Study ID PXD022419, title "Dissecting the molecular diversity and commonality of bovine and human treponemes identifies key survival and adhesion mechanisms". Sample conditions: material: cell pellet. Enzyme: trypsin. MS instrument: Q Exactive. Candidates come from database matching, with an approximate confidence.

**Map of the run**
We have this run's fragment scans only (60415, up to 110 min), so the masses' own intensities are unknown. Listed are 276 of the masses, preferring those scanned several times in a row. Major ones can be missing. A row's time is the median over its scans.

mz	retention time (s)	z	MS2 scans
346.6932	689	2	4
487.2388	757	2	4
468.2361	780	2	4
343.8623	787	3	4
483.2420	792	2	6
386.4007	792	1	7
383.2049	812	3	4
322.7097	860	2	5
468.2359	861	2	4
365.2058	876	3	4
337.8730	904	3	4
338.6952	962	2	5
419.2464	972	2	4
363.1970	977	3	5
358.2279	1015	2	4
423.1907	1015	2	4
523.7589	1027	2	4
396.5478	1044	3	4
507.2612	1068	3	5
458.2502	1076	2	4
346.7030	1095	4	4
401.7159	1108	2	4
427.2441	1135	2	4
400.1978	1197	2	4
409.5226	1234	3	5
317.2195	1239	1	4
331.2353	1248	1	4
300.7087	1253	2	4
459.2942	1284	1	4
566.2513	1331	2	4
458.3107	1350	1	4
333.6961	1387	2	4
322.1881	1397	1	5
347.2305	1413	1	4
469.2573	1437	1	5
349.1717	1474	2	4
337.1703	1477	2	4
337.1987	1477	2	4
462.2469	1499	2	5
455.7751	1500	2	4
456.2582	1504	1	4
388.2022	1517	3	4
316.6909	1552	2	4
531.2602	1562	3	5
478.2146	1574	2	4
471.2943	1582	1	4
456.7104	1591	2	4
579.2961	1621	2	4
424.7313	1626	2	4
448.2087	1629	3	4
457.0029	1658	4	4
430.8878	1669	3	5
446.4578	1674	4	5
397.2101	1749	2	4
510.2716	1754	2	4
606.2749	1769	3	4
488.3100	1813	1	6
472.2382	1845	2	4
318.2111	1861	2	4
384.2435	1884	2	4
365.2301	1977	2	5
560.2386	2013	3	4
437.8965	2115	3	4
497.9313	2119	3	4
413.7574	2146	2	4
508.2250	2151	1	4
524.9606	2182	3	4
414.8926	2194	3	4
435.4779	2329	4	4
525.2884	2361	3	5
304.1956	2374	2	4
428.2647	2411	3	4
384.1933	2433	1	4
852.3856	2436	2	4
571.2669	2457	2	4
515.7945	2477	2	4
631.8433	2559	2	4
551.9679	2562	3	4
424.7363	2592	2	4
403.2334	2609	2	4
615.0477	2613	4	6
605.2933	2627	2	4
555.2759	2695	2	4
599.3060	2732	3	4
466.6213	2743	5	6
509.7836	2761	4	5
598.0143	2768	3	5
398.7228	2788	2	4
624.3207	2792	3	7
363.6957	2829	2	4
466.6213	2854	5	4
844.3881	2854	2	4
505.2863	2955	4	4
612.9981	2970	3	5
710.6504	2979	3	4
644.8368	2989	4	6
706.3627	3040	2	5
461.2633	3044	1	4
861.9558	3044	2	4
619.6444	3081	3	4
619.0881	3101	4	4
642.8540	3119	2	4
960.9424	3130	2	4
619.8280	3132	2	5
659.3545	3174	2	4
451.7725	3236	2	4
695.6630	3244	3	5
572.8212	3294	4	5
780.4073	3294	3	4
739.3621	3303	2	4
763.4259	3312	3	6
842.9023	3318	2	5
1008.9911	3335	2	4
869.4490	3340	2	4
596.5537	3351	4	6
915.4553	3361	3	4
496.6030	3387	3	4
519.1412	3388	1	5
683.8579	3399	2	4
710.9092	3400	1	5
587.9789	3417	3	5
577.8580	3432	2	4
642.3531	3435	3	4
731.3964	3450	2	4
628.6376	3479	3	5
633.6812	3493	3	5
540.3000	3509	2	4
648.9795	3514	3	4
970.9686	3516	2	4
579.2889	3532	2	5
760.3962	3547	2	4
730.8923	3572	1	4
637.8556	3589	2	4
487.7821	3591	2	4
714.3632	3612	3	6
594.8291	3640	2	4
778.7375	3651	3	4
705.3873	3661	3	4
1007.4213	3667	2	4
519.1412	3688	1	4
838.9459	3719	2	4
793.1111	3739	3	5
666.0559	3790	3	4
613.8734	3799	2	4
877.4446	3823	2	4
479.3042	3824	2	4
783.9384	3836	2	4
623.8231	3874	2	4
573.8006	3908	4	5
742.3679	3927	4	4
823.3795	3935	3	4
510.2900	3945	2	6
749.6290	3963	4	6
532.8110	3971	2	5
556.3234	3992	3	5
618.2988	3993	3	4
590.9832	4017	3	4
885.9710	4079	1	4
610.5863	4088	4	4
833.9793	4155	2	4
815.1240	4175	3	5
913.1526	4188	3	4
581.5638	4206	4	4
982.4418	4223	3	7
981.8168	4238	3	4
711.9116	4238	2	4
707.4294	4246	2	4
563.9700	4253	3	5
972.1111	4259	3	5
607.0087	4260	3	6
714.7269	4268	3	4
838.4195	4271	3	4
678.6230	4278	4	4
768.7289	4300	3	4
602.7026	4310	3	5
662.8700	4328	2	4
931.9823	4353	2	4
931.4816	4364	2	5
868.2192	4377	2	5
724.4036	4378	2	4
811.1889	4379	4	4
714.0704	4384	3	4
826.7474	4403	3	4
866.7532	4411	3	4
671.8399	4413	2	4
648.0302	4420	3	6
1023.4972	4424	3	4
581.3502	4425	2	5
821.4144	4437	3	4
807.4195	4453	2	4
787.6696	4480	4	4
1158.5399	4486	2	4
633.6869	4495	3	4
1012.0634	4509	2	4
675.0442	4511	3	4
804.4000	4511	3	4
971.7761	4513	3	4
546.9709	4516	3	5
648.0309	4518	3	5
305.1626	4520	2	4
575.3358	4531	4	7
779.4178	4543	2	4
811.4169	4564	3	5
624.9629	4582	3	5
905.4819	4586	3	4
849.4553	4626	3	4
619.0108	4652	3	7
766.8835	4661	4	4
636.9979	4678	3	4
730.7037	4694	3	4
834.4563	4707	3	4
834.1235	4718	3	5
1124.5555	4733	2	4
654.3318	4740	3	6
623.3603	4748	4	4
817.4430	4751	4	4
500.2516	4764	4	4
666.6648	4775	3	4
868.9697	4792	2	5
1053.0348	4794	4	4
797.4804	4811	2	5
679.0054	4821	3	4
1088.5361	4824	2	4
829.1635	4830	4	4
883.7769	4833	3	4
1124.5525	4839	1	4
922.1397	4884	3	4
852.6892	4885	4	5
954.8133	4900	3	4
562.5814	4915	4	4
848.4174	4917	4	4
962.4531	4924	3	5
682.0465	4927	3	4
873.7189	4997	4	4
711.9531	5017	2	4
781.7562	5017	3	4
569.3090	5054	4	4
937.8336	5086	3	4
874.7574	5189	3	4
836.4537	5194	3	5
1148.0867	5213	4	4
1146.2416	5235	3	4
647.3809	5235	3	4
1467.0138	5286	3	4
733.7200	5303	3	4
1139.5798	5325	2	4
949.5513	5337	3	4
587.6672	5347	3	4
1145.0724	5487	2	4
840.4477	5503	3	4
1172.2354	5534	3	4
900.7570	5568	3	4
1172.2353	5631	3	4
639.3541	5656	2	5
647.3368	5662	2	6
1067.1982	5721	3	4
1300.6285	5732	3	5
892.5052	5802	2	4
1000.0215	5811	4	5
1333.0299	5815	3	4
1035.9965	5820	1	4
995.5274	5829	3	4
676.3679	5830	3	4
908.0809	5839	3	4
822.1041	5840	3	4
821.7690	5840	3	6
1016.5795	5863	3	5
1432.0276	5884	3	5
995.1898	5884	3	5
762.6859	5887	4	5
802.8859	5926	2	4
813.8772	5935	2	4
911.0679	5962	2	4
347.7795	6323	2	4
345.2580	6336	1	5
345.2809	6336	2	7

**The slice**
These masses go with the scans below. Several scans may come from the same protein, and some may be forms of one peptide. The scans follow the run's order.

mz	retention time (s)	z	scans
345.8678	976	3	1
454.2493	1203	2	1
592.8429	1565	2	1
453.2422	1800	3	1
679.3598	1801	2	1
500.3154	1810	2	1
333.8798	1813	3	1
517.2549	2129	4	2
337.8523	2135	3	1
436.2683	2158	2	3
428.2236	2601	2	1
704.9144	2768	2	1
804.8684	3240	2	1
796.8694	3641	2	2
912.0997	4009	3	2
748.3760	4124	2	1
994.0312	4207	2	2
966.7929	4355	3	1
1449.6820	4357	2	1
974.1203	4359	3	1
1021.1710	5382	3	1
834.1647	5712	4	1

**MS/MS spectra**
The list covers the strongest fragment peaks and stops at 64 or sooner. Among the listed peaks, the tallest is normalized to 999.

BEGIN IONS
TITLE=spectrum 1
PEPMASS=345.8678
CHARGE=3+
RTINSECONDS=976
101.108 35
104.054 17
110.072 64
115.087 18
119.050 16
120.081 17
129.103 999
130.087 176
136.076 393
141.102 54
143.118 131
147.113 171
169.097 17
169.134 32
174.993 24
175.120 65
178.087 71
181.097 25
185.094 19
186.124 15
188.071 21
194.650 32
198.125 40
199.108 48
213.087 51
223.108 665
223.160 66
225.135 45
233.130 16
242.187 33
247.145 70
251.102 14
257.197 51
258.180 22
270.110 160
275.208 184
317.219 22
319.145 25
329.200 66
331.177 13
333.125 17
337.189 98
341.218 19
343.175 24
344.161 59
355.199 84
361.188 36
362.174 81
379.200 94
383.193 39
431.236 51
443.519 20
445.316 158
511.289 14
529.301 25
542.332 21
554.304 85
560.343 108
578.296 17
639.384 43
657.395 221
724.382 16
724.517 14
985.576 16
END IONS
What each peak is:
a1	101.108
y1-H2O	129.103
y1-NH3	130.087
Y immonium	136.076
y1	147.113
b3-H2O(2+)	181.097
y3(2+)	194.650
b2-H2O	198.125
b2-NH3	199.108
y4(2+)	223.160
y2-H2O	257.197
y2-NH3	258.180
int PDG	270.110
y2	275.208
y6(2+)	329.200
b3-H2O	361.188
b3-NH3	362.174
b3	379.200
int PDGL	383.193
y4	445.316
int PDGLK	511.289
y5-H2O	542.332
y5	560.343
y6-H2O	639.384
y6	657.395
Putative peptide: KSYPDGLKK
Confidence: 0.99
Competing matches: none
From: Pyruvate, phosphate dikinase (ppdK, A0A0B7GVS2, Treponema phagedenis)

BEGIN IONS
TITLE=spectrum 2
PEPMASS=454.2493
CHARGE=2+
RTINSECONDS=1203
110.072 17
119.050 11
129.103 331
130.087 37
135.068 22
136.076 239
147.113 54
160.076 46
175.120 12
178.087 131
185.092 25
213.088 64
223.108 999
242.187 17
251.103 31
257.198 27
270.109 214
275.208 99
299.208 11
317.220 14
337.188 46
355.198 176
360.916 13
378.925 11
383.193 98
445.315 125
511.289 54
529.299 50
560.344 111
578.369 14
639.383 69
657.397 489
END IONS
Against scan 1, the neutral mass is about 128.10 Da lighter. Shared peaks include that scan's y1, y2, y4, y5 and y6. Shifted by that mass: scan 1's b3 to 251.103 (b2 here).
What each peak is:
y1-H2O	129.103
y1-NH3	130.087
Y immonium	136.076
y1	147.113
int PD-CO	185.092
int PD	213.088
a2	223.108
int LK	242.187
b2	251.103
y2-H2O	257.198
int PDG	270.109
y2	275.208
int GLK	299.208
int PDGL	383.193
y4	445.315
int PDGLK	511.289
y5	560.344
y6-H2O	639.383
y6	657.397
Putative peptide: SYPDGLKK
Confidence: 0.99
Competing matches: none
From: Pyruvate, phosphate dikinase (ppdK, A0A0B7GVS2, Treponema phagedenis)

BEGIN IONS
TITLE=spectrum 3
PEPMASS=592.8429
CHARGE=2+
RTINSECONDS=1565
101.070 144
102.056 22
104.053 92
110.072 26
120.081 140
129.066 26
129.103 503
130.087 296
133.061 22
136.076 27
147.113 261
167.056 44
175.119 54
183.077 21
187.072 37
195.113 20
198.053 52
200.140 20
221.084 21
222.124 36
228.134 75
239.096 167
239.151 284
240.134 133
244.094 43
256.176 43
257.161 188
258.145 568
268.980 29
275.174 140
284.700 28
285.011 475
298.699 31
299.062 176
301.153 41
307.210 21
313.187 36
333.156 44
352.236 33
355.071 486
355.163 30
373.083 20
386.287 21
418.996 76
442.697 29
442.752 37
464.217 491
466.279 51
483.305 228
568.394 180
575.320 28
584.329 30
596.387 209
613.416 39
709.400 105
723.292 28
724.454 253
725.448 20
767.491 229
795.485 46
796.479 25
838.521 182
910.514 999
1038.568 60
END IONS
What each peak is:
Q immonium	101.070
y1-H2O	129.103
y1-NH3	130.087
y1	147.113
int AD	187.072
int LN-CO	200.140
int LN	228.134
b2-NH3	239.151
int DQ	244.094
b2	256.176
y2-H2O	257.161
y2-NH3	258.145
y2	275.174
b5(2+)	298.699
int IQA	313.187
b3-NH3	352.236
b4-NH3	466.279
b4	483.305
a5	568.394
p-NH3(2+)	584.329
b5	596.387
b6	724.454
a7	767.491
b7	795.485
b8	910.514
b9	1038.568
Putative peptide: VRLNIQADQK
Confidence: 0.99
Competing matches: none
From: Pyruvate, phosphate dikinase (ppdK, A0A0B7GVS2, Treponema phagedenis)

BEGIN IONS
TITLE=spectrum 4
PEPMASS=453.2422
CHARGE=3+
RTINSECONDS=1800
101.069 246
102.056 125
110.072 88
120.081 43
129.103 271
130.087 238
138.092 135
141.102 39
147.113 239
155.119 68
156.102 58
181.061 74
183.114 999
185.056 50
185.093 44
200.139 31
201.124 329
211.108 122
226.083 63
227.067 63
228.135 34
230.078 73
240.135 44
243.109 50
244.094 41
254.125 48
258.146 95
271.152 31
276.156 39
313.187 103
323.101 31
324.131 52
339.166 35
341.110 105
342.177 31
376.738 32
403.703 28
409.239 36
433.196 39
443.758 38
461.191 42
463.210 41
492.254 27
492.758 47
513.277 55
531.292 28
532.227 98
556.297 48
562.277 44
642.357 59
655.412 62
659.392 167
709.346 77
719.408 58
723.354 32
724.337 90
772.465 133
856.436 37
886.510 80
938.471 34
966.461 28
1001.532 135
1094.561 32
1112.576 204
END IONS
What each peak is:
a1	102.056
y1-H2O	129.103
y1-NH3	130.087
y1	147.113
a2	201.124
b2-H2O	211.108
y2-H2O	258.146
y2	276.156
b3-H2O	339.166
int NLN	342.177
y7(2+)	443.758
y8-NH3(2+)	492.758
int NRLE	513.277
y9-H2O(2+)	556.297
y5-NH3	642.357
y5	659.392
y6	772.465
y7	886.510
y8	1001.532
y9-NH3	1112.576
Putative peptide: EVQDNLNRLEK
Confidence: 0.99
Competing matches: none
From: Pyruvate, phosphate dikinase (ppdK, A0A0B7GVS2, Treponema phagedenis)

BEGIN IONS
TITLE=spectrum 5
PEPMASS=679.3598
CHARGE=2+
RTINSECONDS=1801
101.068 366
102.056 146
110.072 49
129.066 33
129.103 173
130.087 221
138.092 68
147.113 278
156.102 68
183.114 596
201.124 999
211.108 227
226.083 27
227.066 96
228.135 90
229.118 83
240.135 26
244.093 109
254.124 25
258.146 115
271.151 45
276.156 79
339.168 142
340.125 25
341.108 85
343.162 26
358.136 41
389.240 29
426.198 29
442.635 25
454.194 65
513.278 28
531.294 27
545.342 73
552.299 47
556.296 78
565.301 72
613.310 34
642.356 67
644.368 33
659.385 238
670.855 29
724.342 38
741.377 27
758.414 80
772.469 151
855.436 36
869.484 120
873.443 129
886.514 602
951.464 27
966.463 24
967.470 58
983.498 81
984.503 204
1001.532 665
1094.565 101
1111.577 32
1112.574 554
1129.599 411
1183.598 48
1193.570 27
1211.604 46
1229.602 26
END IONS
Same neutral mass as scan 4, at another charge and at about the same time. Recurring here: scan 4's y1, y2, y5, y6, y7 and y8.
What each peak is:
a1	102.056
y1-H2O	129.103
y1-NH3	130.087
y1	147.113
a2	201.124
b2-H2O	211.108
int VQ	228.135
b2	229.118
int QD	244.093
y2-H2O	258.146
int NR	271.151
y2	276.156
b3-H2O	339.168
int VQD	343.162
int QDN	358.136
y3	389.240
b4-H2O	454.194
int NRLE	513.278
y4	545.342
y9-H2O(2+)	556.296
y9(2+)	565.301
y5-NH3	642.356
y5	659.385
y6	772.469
y7-NH3	869.484
y7	886.514
b8-H2O	951.464
y8-NH3	984.503
y8	1001.532
y9-H2O	1111.577
y9-NH3	1112.574
y9	1129.599
b10	1211.604
Putative peptide: EVQDNLNRLEK
Confidence: 0.99
Competing matches: none
From: Pyruvate, phosphate dikinase (ppdK, A0A0B7GVS2, Treponema phagedenis)

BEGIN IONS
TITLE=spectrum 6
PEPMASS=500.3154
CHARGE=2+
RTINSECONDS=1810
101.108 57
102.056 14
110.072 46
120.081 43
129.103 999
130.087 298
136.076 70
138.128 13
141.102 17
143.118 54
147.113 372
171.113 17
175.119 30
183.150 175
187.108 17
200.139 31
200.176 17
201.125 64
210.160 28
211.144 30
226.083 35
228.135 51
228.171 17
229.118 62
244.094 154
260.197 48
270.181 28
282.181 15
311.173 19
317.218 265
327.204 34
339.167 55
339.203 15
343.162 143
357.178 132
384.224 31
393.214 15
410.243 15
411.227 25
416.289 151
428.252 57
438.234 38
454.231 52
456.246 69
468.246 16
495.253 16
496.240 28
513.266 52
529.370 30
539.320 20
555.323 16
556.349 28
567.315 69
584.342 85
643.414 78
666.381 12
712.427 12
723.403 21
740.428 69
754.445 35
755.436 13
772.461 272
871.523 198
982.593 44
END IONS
What each peak is:
a1	101.108
E immonium	102.056
y1-H2O	129.103
y1-NH3	130.087
int GI-CO	143.118
y1	147.113
int GI	171.113
int NL-CO	200.139
a2	200.176
int VE-CO	201.125
b2-H2O	210.160
b2-NH3	211.144
int EN-H2O	226.083
int NL	228.135
b2	228.171
int VE	229.118
int EN	244.094
y2	260.197
int LVG	270.181
y3	317.218
int NLV	327.204
int ENL-H2O	339.167
b3-H2O	339.203
int VEN	343.162
int ENL	357.178
int NLVG	384.224
y4	416.289
b4-NH3	454.231
int VENL	456.246
y5	529.370
a5	556.349
b5-NH3	567.315
b5	584.342
y6	643.414
b6-NH3	666.381
b7-NH3	723.403
b7	740.428
y7-H2O	754.445
y7-NH3	755.436
y7	772.461
y8	871.523
Putative peptide: KVENLVGIK
Confidence: 0.99
Competing matches: none
From: Pyruvate, phosphate dikinase (ppdK, A0A0B7GVS2, Treponema phagedenis)

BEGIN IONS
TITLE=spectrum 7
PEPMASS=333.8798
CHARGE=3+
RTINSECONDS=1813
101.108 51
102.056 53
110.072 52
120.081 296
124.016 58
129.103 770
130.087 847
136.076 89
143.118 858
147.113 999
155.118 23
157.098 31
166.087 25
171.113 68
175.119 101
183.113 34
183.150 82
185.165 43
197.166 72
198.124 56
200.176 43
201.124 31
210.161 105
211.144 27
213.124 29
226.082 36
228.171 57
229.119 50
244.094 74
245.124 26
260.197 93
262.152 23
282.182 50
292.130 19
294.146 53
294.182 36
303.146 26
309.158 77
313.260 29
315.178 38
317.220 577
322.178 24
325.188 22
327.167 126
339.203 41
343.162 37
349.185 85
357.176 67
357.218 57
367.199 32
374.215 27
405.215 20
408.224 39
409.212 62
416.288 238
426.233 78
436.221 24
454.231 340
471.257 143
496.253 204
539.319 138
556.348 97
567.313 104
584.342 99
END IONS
The same neutral mass as scan 6, at another charge and at about the same time. Recurring here: that scan's b2, b5, y1, y2, y3 and y4.
What each peak is:
a1	101.108
E immonium	102.056
y1-H2O	129.103
y1-NH3	130.087
int GI-CO	143.118
y1	147.113
int VG	157.098
int GI	171.113
a2	200.176
int VE-CO	201.124
b2-H2O	210.161
b2-NH3	211.144
int EN-H2O	226.082
b2	228.171
int VE	229.119
int EN	244.094
y2	260.197
y3	317.220
b3-H2O	339.203
int VEN	343.162
int ENL	357.176
b3	357.218
y4	416.288
b4-NH3	454.231
b4	471.257
a5	556.348
b5-NH3	567.313
b5	584.342
Putative peptide: KVENLVGIK
Confidence: 0.99
Competing matches: none
From: Pyruvate, phosphate dikinase (ppdK, A0A0B7GVS2, Treponema phagedenis)

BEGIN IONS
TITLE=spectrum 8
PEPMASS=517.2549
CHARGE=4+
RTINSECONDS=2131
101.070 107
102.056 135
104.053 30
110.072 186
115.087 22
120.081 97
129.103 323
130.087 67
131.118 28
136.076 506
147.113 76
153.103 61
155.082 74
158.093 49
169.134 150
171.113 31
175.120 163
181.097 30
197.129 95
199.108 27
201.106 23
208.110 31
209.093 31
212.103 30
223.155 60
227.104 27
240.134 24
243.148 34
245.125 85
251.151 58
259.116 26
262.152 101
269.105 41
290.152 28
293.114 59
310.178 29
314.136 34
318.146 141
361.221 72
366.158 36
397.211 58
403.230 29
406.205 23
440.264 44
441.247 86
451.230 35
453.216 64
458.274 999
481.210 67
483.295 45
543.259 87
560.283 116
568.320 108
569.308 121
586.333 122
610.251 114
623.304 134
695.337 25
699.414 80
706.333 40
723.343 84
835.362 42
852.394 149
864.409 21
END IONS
What each peak is:
E immonium	102.056
M immonium	104.053
H immonium	110.072
F immonium	120.081
y1-H2O	129.103
y1-NH3	130.087
Y immonium	136.076
y1	147.113
a2	171.113
b2-H2O	181.097
b2	199.108
y2	310.178
int PES	314.136
int PMH	366.158
y3	397.211
y5	623.304
Putative peptide: TPMHLSEFEKKDPESYK
Confidence: 0.90
Competing matches: none
From: Pyruvate, phosphate dikinase (ppdK, A0A0B7GVS2, Treponema phagedenis)

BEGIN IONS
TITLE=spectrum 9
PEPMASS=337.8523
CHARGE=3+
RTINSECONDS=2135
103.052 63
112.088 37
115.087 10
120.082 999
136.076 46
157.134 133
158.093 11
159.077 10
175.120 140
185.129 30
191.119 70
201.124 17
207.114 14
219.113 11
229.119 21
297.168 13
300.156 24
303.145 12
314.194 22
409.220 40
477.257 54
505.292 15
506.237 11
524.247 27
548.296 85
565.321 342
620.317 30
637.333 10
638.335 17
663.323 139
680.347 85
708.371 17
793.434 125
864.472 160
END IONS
What each peak is:
R-NH3 immonium	112.088
F immonium	120.082
Y immonium	136.076
int AL-CO	157.134
y1-NH3	158.093
y1	175.120
int AL	185.129
a2	191.119
int LD-CO	201.124
b2	219.113
int LD	229.119
int ALD	300.156
y2-NH3	314.194
y3-NH3	477.257
int DAYR	506.237
y4-NH3	548.296
y4	565.321
y5	680.347
y6	793.434
y7	864.472
Putative peptide: FALDAYRR
Confidence: 0.98
Competing matches: none
From: Pyruvate, phosphate dikinase (ppdK, A0A0B7GVS2, Treponema phagedenis)

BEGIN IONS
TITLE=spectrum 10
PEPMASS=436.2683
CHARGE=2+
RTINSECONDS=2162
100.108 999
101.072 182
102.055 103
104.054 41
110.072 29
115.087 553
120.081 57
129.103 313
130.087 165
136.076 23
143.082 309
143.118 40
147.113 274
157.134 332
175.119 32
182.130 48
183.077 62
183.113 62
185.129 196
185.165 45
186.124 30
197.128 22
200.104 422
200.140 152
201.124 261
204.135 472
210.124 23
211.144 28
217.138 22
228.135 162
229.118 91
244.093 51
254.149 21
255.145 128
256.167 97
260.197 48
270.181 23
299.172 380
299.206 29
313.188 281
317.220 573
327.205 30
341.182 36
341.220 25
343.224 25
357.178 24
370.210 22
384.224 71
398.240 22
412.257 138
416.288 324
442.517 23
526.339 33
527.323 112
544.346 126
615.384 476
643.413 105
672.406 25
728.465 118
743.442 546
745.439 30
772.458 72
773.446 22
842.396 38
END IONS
Compared with scan 6, the neutral mass is about 128.09 Da lighter. Recurring here: scan 6's y1, y2, y3, y4, y6 and y7.
What each peak is:
E immonium	102.055
y1-H2O	129.103
y1-NH3	130.087
y1	147.113
a2	201.124
b2	229.118
y2	260.197
y3-H2O	299.206
y3	317.220
y4	416.288
y6	643.413
y7	772.458
Putative peptide: VENLVGIK
Confidence: 0.99
Competing matches: none
From: Pyruvate, phosphate dikinase (ppdK, A0A0B7GVS2, Treponema phagedenis)
Likely interfering peptide: AALAQVIGK/2 at m/z 435.78, with b2 143.082, y2 204.135, b3 256.167, b4 327.205, y5 544.346, y6 615.384, y7 728.465

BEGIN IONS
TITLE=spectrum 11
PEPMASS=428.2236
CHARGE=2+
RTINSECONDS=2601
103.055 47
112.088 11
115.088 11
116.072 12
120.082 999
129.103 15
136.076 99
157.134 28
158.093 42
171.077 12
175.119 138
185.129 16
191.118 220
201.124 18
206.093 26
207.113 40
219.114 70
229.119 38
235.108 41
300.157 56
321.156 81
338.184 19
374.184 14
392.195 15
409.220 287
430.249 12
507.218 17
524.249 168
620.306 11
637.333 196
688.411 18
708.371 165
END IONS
Relative to scan 9, the neutral mass is about 156.10 Da lighter. Recurring here: scan 9's b2 and y1. Shifted by that mass: that scan's y4 to 409.220 (y3 here), y5 to 524.249 (y4 here), y6 to 637.333 (y5 here), y7 to 708.371 (y6 here).
What each peak is:
R-NH3 immonium	112.088
F immonium	120.082
Y immonium	136.076
int AL-CO	157.134
y1-NH3	158.093
y1	175.119
int AL	185.129
a2	191.118
int LD-CO	201.124
int AY-CO	207.113
b2	219.114
int LD	229.119
int AY	235.108
int ALD	300.157
y2-NH3	321.156
y2	338.184
y3-NH3	392.195
y3	409.220
y4-NH3	507.218
y4	524.249
y5-NH3	620.306
y5	637.333
y6	708.371
Putative peptide: FALDAYR
Confidence: 0.99
Competing matches: none
From: Pyruvate, phosphate dikinase (ppdK, A0A0B7GVS2, Treponema phagedenis)

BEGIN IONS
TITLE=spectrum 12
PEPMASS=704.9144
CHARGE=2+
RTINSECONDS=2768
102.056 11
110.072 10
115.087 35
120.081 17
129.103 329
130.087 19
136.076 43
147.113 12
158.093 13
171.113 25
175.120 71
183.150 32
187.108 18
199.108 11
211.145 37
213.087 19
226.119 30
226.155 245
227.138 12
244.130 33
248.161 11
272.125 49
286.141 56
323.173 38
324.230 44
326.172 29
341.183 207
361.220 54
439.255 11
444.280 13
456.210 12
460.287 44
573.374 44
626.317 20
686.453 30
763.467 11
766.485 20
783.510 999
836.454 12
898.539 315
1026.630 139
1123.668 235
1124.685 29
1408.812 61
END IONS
What each peak is:
y1-NH3	158.093
b2	171.113
y1	175.120
int PL-CO	183.150
int VS	187.108
int PL	211.145
int DP	213.087
int PK	226.155
int KD	244.130
b3	286.141
int PLL	324.230
int DPL	326.172
int DPK	341.183
y3	361.220
int DPLL	439.255
int DPKD	456.210
y4	460.287
y5	573.374
b6	626.317
y6	686.453
y7-NH3	766.485
y7	783.510
b8	836.454
y8	898.539
y9	1026.630
p	1408.812
Putative peptide: LGDPKDPLLVSVR
Confidence: 0.99
Competing matches: none
From: Pyruvate, phosphate dikinase (ppdK, A0A0B7GVS2, Treponema phagedenis)

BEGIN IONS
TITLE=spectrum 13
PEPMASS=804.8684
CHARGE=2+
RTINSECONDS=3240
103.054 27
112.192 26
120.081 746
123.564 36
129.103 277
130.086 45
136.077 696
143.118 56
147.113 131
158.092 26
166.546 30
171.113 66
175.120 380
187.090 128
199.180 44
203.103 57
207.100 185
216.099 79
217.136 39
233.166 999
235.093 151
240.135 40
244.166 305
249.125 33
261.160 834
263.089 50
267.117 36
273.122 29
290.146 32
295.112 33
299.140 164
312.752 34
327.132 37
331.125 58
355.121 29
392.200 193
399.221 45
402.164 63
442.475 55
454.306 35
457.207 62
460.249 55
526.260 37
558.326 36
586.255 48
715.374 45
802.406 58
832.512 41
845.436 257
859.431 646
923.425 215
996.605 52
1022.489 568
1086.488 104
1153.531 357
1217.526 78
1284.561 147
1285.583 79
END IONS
What each peak is:
F immonium	120.081
Y immonium	136.077
int GI-CO	143.118
y1-NH3	158.092
int GI	171.113
y1	175.120
a2	233.166
int MM-CO	235.093
b2	261.160
int MM	263.089
int MY-CO	267.117
y2-NH3	273.122
y2	290.146
int MY	295.112
b3	392.200
y4	460.249
y7-CH4SO	715.374
y8-CH4SO	802.406
y9-CH4SO	859.431
y9	923.425
y10-CH4SO	1022.489
y10	1086.488
y11-CH4SO	1153.531
y11	1217.526
Putative peptide: FIMMYGSTAM(ox)GIDR
Confidence: 0.99
Competing matches: none
From: Pyruvate, phosphate dikinase (ppdK, A0A0B7GVS2, Treponema phagedenis)

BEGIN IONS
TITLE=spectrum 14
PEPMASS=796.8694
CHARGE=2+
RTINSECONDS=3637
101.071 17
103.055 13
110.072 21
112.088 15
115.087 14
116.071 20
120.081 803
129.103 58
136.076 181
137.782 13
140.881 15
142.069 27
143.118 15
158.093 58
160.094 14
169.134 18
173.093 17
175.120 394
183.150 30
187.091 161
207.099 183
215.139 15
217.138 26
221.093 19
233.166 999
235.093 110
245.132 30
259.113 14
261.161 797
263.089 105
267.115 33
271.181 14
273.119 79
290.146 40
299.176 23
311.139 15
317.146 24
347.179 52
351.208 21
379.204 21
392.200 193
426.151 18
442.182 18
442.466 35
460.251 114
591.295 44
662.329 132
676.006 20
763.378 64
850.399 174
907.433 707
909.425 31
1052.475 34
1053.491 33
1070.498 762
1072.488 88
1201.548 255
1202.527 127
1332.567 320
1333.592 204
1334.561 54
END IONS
Relative to scan 13, this peptide measures about 16.00 Da lighter. Recurring here: that scan's b2, b3, y1, y2 and y4. Moved by the same mass: scan 13's y9 to 907.433, y10 to 1070.498, y11 to 1201.548.
What each peak is:
R-NH3 immonium	112.088
F immonium	120.081
Y immonium	136.076
y1-NH3	158.093
int TA	173.093
y1	175.120
int IM-CO	217.138
int YG	221.093
a2	233.166
int MM-CO	235.093
int IM	245.132
b2	261.161
int MM	263.089
y2-NH3	273.119
y2	290.146
int GSTA	317.146
b3	392.200
int MMY	426.151
y4	460.251
y5	591.295
y6	662.329
y7	763.378
y8	850.399
y9	907.433
y10-H2O	1052.475
y10	1070.498
y11	1201.548
y12	1332.567
Putative peptide: FIMMYGSTAMGIDR
Confidence: 0.99
Competing matches: none
From: Pyruvate, phosphate dikinase (ppdK, A0A0B7GVS2, Treponema phagedenis)

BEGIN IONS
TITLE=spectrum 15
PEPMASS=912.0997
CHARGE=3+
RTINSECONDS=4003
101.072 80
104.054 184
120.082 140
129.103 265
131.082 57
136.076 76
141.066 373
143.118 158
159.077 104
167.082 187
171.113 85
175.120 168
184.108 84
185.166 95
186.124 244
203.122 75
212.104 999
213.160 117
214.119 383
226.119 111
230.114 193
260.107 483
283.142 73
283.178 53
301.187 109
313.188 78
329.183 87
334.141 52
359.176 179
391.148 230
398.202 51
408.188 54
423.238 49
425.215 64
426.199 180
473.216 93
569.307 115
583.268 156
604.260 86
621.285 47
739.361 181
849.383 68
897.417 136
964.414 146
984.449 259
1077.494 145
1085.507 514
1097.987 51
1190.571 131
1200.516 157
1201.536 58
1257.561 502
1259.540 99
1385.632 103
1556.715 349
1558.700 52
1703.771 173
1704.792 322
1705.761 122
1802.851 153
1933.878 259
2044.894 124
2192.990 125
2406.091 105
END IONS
What each peak is:
Q immonium	101.072
M immonium	104.054
F immonium	120.082
a2	131.082
b2-H2O	141.066
int AV-CO	143.118
b2	159.077
int AV	171.113
y1	175.120
int KG	186.124
b3-H2O	212.104
int VN	214.119
b3	230.114
int MQ	260.107
a4	301.187
int VNV	313.188
b4	329.183
int VMQ	359.176
int MQM	391.148
y3	423.238
b5-H2O	425.215
b5-NH3	426.199
int NVMQ	473.216
y4	583.268
y6	739.361
y8	897.417
y9	984.449
y10	1085.507
y11	1200.516
y12	1257.561
y13	1385.632
y15	1556.715
y16	1703.771
y17	1802.851
y18	1933.878
y19-NH3	2044.894
y20	2192.990
y22	2406.091
Putative peptide: GTAVNVMQMVFGNKGDTSGTGVC(cam)FTR
Confidence: 0.99
Competing matches: none
From: Pyruvate, phosphate dikinase (ppdK, A0A0B7GVS2, Treponema phagedenis)

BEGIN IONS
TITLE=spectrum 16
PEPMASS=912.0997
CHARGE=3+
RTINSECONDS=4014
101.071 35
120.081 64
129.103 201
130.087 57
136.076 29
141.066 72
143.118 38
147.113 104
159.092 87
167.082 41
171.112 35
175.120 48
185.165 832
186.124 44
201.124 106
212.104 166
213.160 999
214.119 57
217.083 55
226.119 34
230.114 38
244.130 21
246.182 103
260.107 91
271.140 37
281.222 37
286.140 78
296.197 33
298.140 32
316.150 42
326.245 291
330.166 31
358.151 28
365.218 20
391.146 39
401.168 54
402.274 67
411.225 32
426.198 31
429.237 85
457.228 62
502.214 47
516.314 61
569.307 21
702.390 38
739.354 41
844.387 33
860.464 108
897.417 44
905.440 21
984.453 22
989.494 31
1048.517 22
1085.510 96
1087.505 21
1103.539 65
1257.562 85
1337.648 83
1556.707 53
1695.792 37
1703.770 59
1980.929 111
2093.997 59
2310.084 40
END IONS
The same precursor as scan 15 and at about the same time. Recurring here: scan 15's y1, y6, y8, y9, y10, y12, y15 and y16.
What each peak is:
Q immonium	101.071
F immonium	120.081
b2-H2O	141.066
y1	175.120
b3-H2O	212.104
b3	230.114
b5-NH3	426.198
y6	739.354
y8	897.417
y9	984.453
y10	1085.510
y12	1257.562
y15	1556.707
y16	1703.770
Putative peptide: GTAVNVMQMVFGNKGDTSGTGVC(cam)FTR
Confidence: 0.90
Competing matches: none
From: Pyruvate, phosphate dikinase (ppdK, A0A0B7GVS2, Treponema phagedenis)
Likely interfering peptide: IVLVTDIGDIDDKSFNEGTWNGVVK/3 at m/z 912.14, with y1 147.113, b2 213.160, y2 246.182, b3 326.245, y4 402.274, y5 516.314, y6 702.390, y8 860.464, y10 1103.539, y12 1337.648, y15 1695.792, y18 1980.929, y19 2093.997, y21 2310.084

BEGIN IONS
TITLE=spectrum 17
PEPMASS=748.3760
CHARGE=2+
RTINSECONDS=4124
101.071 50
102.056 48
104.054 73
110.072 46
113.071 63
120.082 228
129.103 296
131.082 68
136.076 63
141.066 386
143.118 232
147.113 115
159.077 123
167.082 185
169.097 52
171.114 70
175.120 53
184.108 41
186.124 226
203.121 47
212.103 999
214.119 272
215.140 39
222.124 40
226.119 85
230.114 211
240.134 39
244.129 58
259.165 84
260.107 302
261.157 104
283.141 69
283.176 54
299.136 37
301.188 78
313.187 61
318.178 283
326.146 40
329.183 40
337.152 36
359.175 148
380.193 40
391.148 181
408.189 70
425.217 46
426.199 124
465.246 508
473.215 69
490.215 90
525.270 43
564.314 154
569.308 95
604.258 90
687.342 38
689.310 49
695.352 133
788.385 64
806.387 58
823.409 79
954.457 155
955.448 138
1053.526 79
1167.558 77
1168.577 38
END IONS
Compared with scan 15, the neutral mass is about 1238.54 Da lighter. Recurring here: scan 15's b2, b3 and b4. Moved by the same mass: that scan's y15 to 318.178 (y3 here), y17 to 564.314 (y5 here), y18 to 695.352 (y6 here), y20 to 954.457 (y8 here), y22 to 1167.558 (y10 here).
What each peak is:
Q immonium	101.071
M immonium	104.054
F immonium	120.082
y1-H2O	129.103
a2	131.082
b2-H2O	141.066
int AV-CO	143.118
y1	147.113
b2	159.077
int AV	171.114
int VN-CO	186.124
b3-H2O	212.103
int VN	214.119
b3	230.114
y2-NH3	244.129
int MQ	260.107
y2	261.157
a4	301.188
int VNV	313.187
y3	318.178
b4	329.183
int VMQ	359.175
int MQM	391.148
b5-H2O	425.217
b5-NH3	426.199
y4	465.246
int NVMQ	473.215
int VMQM	490.215
b6-NH3	525.270
y5	564.314
y6	695.352
y7-NH3	806.387
y7	823.409
y8	954.457
y9	1053.526
y10	1167.558
Putative peptide: GTAVNVMQMVFGNK
Confidence: 0.99
Competing matches: none
From: Pyruvate, phosphate dikinase (ppdK, A0A0B7GVS2, Treponema phagedenis)

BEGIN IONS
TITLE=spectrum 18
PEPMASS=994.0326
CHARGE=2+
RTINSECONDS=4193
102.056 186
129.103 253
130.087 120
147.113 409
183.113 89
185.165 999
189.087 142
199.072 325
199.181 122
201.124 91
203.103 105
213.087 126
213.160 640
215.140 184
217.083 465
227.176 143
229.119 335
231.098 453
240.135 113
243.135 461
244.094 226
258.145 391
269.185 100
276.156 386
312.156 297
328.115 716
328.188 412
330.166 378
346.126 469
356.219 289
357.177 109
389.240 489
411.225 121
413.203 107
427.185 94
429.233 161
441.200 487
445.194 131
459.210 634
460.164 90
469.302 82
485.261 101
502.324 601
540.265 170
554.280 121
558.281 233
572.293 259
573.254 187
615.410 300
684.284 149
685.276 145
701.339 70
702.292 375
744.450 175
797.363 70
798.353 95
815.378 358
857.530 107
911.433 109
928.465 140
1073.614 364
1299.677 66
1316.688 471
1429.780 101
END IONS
What each peak is:
E immonium	102.056
y1-H2O	129.103
y1-NH3	130.087
y1	147.113
a2	185.165
int DT-CO	189.087
int DT-H2O	199.072
int II-CO	199.181
int LD-CO	201.124
int TE-CO	203.103
int TE-H2O	213.087
b2	213.160
int EI-CO	215.140
int DT	217.083
int II	227.176
int LD	229.119
int TE	231.098
int EI	243.135
int NE	244.094
y2-H2O	258.145
y2	276.156
int LDT-H2O	312.156
int DTE-H2O	328.115
b3	328.188
int LDT	330.166
int DTE	346.126
int LEI	356.219
int EIN	357.177
y3	389.240
b4-H2O	411.225
b4	429.233
int LDTE	459.210
int LEII	469.302
int ELEI	485.261
y4	502.324
b5-H2O	540.265
b5	558.281
y5	615.410
y6	744.450
y7	857.530
y9	1073.614
y11-NH3	1299.677
y11	1316.688
y12	1429.780
Putative peptide: VLDTEINESELEIIIEK
Confidence: 0.99
Competing matches: none
From: Pyruvate, phosphate dikinase (ppdK, A0A0B7GVS2, Treponema phagedenis)

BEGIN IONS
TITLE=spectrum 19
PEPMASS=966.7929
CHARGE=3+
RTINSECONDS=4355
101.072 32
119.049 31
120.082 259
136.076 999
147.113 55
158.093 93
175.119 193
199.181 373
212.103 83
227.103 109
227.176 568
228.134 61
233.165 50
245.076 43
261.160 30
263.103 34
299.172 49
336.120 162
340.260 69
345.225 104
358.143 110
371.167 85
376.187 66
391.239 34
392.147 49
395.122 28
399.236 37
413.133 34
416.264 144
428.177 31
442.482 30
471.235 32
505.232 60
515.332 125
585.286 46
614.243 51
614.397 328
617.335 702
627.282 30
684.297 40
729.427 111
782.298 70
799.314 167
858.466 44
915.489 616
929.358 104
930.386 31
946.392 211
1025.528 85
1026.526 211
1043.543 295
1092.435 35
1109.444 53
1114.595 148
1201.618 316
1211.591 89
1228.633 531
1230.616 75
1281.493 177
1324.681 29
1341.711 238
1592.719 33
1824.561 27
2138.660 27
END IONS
What each peak is:
Q immonium	101.072
F immonium	120.082
Y immonium	136.076
y1-NH3	158.093
y1	175.119
int PN	212.103
int IN	228.134
int ED	245.076
int INA	299.172
int YGD	336.120
y3	345.225
int NAQG	371.167
y4-NH3	399.236
y4	416.264
b4	428.177
y5	515.332
b6	614.243
y6	614.397
y7	729.427
b8-NH3	782.298
b8	799.314
y8	858.466
y9	915.489
b9-NH3	929.358
b9	946.392
y10-H2O	1025.528
y10-NH3	1026.526
y10	1043.543
b10-NH3	1092.435
b10	1109.444
y11	1114.595
y12-NH3	1211.591
y12	1228.633
b12	1281.493
y13-NH3	1324.681
y13	1341.711
Putative peptide: DPNTGENAFYGDYLINAQGEDVVAGIR
Confidence: 0.99
Competing matches: none
From: Pyruvate, phosphate dikinase (ppdK, A0A0B7GVS2, Treponema phagedenis)
Likely interfering peptide: ILLFDEPTSALDPEMIK/2 at m/z 966.51, with y1 147.113, b2 227.176, b3 340.260, y3 391.239, y5 617.335, y11 1201.618

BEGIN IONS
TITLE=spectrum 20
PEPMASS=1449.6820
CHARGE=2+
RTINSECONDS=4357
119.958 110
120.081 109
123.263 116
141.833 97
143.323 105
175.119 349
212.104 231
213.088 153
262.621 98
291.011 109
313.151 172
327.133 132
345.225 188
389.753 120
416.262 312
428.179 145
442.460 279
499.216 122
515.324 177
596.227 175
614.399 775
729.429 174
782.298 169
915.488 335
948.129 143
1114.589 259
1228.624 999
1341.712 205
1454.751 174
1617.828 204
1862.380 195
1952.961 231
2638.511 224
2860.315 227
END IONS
Same neutral mass as scan 19, at another charge and at about the same time. Recurring here: that scan's y4, y5, y6, y7, y9, y11, y12 and y13.
What each peak is:
F immonium	120.081
y1	175.119
int PN	212.104
b2	213.088
int PNT	313.151
b3	327.133
y3	345.225
y4	416.262
b4	428.179
int PNTGE	499.216
y5	515.324
b6-H2O	596.227
y6	614.399
y7	729.429
b8-NH3	782.298
y9	915.488
y11	1114.589
y12	1228.624
y13	1341.712
y18	1952.961
Putative peptide: DPNTGENAFYGDYLINAQGEDVVAGIR
Confidence: 0.99
Competing matches: none
From: Pyruvate, phosphate dikinase (ppdK, A0A0B7GVS2, Treponema phagedenis)

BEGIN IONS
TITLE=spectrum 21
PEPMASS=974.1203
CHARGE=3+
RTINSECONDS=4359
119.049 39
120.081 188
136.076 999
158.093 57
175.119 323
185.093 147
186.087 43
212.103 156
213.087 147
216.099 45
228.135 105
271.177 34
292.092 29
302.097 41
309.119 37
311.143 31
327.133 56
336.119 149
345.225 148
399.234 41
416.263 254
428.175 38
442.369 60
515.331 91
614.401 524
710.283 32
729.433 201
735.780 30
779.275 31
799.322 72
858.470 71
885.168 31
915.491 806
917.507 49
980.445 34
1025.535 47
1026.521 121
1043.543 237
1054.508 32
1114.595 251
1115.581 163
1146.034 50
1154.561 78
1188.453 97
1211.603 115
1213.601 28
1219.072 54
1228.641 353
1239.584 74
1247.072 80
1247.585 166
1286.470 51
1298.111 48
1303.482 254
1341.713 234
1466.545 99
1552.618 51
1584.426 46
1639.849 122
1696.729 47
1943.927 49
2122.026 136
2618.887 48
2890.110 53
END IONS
Compared with scan 19, this peptide measures about 21.98 Da heavier. Shared peaks include scan 19's y6, y7, y8, y9, y10, y11, y12 and y13. Shifted by that mass: that scan's b12 to 1303.482.
What each peak is:
F immonium	120.081
Y immonium	136.076
y1-NH3	158.093
y1	175.119
a2	185.093
int NA	186.087
int PN	212.103
b2	213.087
int NT	216.099
int IN	228.135
y2-NH3	271.177
int GED	302.097
b3-H2O	309.119
b3	327.133
y3	345.225
y4-NH3	399.234
y4	416.263
b4	428.175
y5	515.331
y6	614.401
b7-H2O	710.283
y7	729.433
b8	799.322
y8	858.470
y9	915.491
y10-H2O	1025.535
y10-NH3	1026.521
y10	1043.543
y11	1114.595
y12-NH3	1211.603
y12	1228.641
y23(2+)	1247.072
b12-NH3	1286.470
b12	1303.482
y13	1341.713
b13	1466.545
y19	2122.026
Putative peptide: DPNTGENAFYGDYLINAQGEDVVAGIR with a sodium ion in place of a proton (+21.982 Da); the site is not settled
Confidence: 0.90
Competing matches: none
From: Pyruvate, phosphate dikinase (ppdK, A0A0B7GVS2, Treponema phagedenis)

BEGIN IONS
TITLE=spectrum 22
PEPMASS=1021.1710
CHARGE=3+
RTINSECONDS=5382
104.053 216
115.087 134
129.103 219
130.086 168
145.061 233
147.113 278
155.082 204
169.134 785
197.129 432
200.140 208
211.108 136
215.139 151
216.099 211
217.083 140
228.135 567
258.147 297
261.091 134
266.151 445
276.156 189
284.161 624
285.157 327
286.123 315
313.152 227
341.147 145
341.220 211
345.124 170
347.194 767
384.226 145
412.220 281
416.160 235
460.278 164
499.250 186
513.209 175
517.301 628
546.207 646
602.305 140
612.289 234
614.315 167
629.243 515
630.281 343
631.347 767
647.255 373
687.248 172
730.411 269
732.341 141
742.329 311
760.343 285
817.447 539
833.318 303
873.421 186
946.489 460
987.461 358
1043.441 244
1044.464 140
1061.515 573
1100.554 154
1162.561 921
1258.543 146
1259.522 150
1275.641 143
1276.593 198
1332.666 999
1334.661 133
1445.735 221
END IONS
What each peak is:
M immonium	104.053
y1-H2O	129.103
y1-NH3	130.086
b2	145.061
y1	147.113
int PG	155.082
int PV-CO	169.134
int PV	197.129
int LN-CO	200.140
int TI	215.139
b3	216.099
int TD	217.083
int LN	228.135
y2-H2O	258.147
int ME	261.091
int PVS-H2O	266.151
y2	276.156
int PVS	284.161
a4	285.157
int MPG	286.123
b4	313.152
int ILN	341.220
y3	347.194
a5	384.226
b5	412.220
y4	460.278
b6	499.250
y5	517.301
int PGMME	546.207
b7-H2O	612.289
y6-NH3	614.315
y6	631.347
int PGMMET	647.255
y7	730.411
y8	817.447
y9	946.489
y10	1061.515
y11	1162.561
b13-H2O	1258.543
y12	1275.641
y13	1332.666
y14	1445.735
Putative peptide: SGAPVSMPGMMETILNLGLTDESVNGLAEK
Confidence: 0.99
Competing matches: none
From: Pyruvate, phosphate dikinase (ppdK, A0A0B7GVS2, Treponema phagedenis)

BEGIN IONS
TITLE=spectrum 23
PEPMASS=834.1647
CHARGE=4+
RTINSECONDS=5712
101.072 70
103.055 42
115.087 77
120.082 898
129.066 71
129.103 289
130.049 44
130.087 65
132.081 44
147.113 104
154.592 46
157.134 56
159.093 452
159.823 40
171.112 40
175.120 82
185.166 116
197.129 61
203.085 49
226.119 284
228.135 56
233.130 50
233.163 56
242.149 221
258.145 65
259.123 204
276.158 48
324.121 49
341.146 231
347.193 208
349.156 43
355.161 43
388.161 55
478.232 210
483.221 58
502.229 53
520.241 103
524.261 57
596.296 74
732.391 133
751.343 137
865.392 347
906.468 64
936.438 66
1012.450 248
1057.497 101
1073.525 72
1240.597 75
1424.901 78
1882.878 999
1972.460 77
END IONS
What each peak is:
Q immonium	101.072
F immonium	120.082
int GA	129.066
y1-H2O	129.103
y1-NH3	130.087
y1	147.113
W immonium	159.093
int IG	171.112
a2	185.166
int MA	203.085
int PQ	226.119
int GAV	228.135
int QL	242.149
y2-H2O	258.145
y2	276.158
int PQD	341.146
y3	347.193
int PQE	355.161
int NSW	388.161
y4	478.232
int PQEQ	483.221
int KEDF	520.241
b6	732.391
y6	751.343
y7	865.392
y8	1012.450
Putative peptide: VIKEDFPQDPQEQLWGAIGAVFNSWMAEK
Confidence: 0.90
Competing matches: none
From: Pyruvate, phosphate dikinase (ppdK, A0A0B7GVS2, Treponema phagedenis)

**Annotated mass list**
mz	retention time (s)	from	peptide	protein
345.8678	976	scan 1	KSYPDGLKK	ppdK
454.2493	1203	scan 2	SYPDGLKK	ppdK
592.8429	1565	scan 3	VRLNIQADQK	ppdK
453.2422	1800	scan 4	EVQDNLNRLEK	ppdK
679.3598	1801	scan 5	EVQDNLNRLEK	ppdK
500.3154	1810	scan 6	KVENLVGIK	ppdK
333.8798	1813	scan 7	KVENLVGIK	ppdK
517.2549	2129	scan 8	TPMHLSEFEKKDPESYK	ppdK
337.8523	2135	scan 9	FALDAYRR	ppdK
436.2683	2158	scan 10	VENLVGIK	ppdK
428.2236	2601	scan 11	FALDAYR	ppdK
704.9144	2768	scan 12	LGDPKDPLLVSVR	ppdK
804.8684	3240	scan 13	FIMMYGSTAM(ox)GIDR	ppdK
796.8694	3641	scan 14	FIMMYGSTAMGIDR	ppdK
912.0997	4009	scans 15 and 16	GTAVNVMQMVFGNKGDTSGTGVC(cam)FTR	ppdK
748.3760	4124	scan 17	GTAVNVMQMVFGNK	ppdK
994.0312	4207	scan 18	VLDTEINESELEIIIEK	ppdK
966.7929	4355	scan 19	DPNTGENAFYGDYLINAQGEDVVAGIR	ppdK
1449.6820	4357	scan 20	DPNTGENAFYGDYLINAQGEDVVAGIR	ppdK
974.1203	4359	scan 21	DPNTGENAFYGDYLINAQGEDVVAGIR with a sodium ion in place of a proton (+21.982 Da) (unlocalised)	ppdK
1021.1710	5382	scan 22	SGAPVSMPGMMETILNLGLTDESVNGLAEK	ppdK
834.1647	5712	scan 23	VIKEDFPQDPQEQLWGAIGAVFNSWMAEK	ppdK

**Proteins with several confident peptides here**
- Scans 1, 2, 3, 4, 5, 6, 7, 8, 9, 10, 11, 12, 13, 14, 15, 16, 17, 18, 19, 20, 21, 22 and 23: 17 peptides of Pyruvate, phosphate dikinase (ppdK, A0A0B7GVS2, Treponema phagedenis). These scans cover residues 61-80, 86-128, 134-155, 172-198, 206-234 and 240-318 of its 896 residues.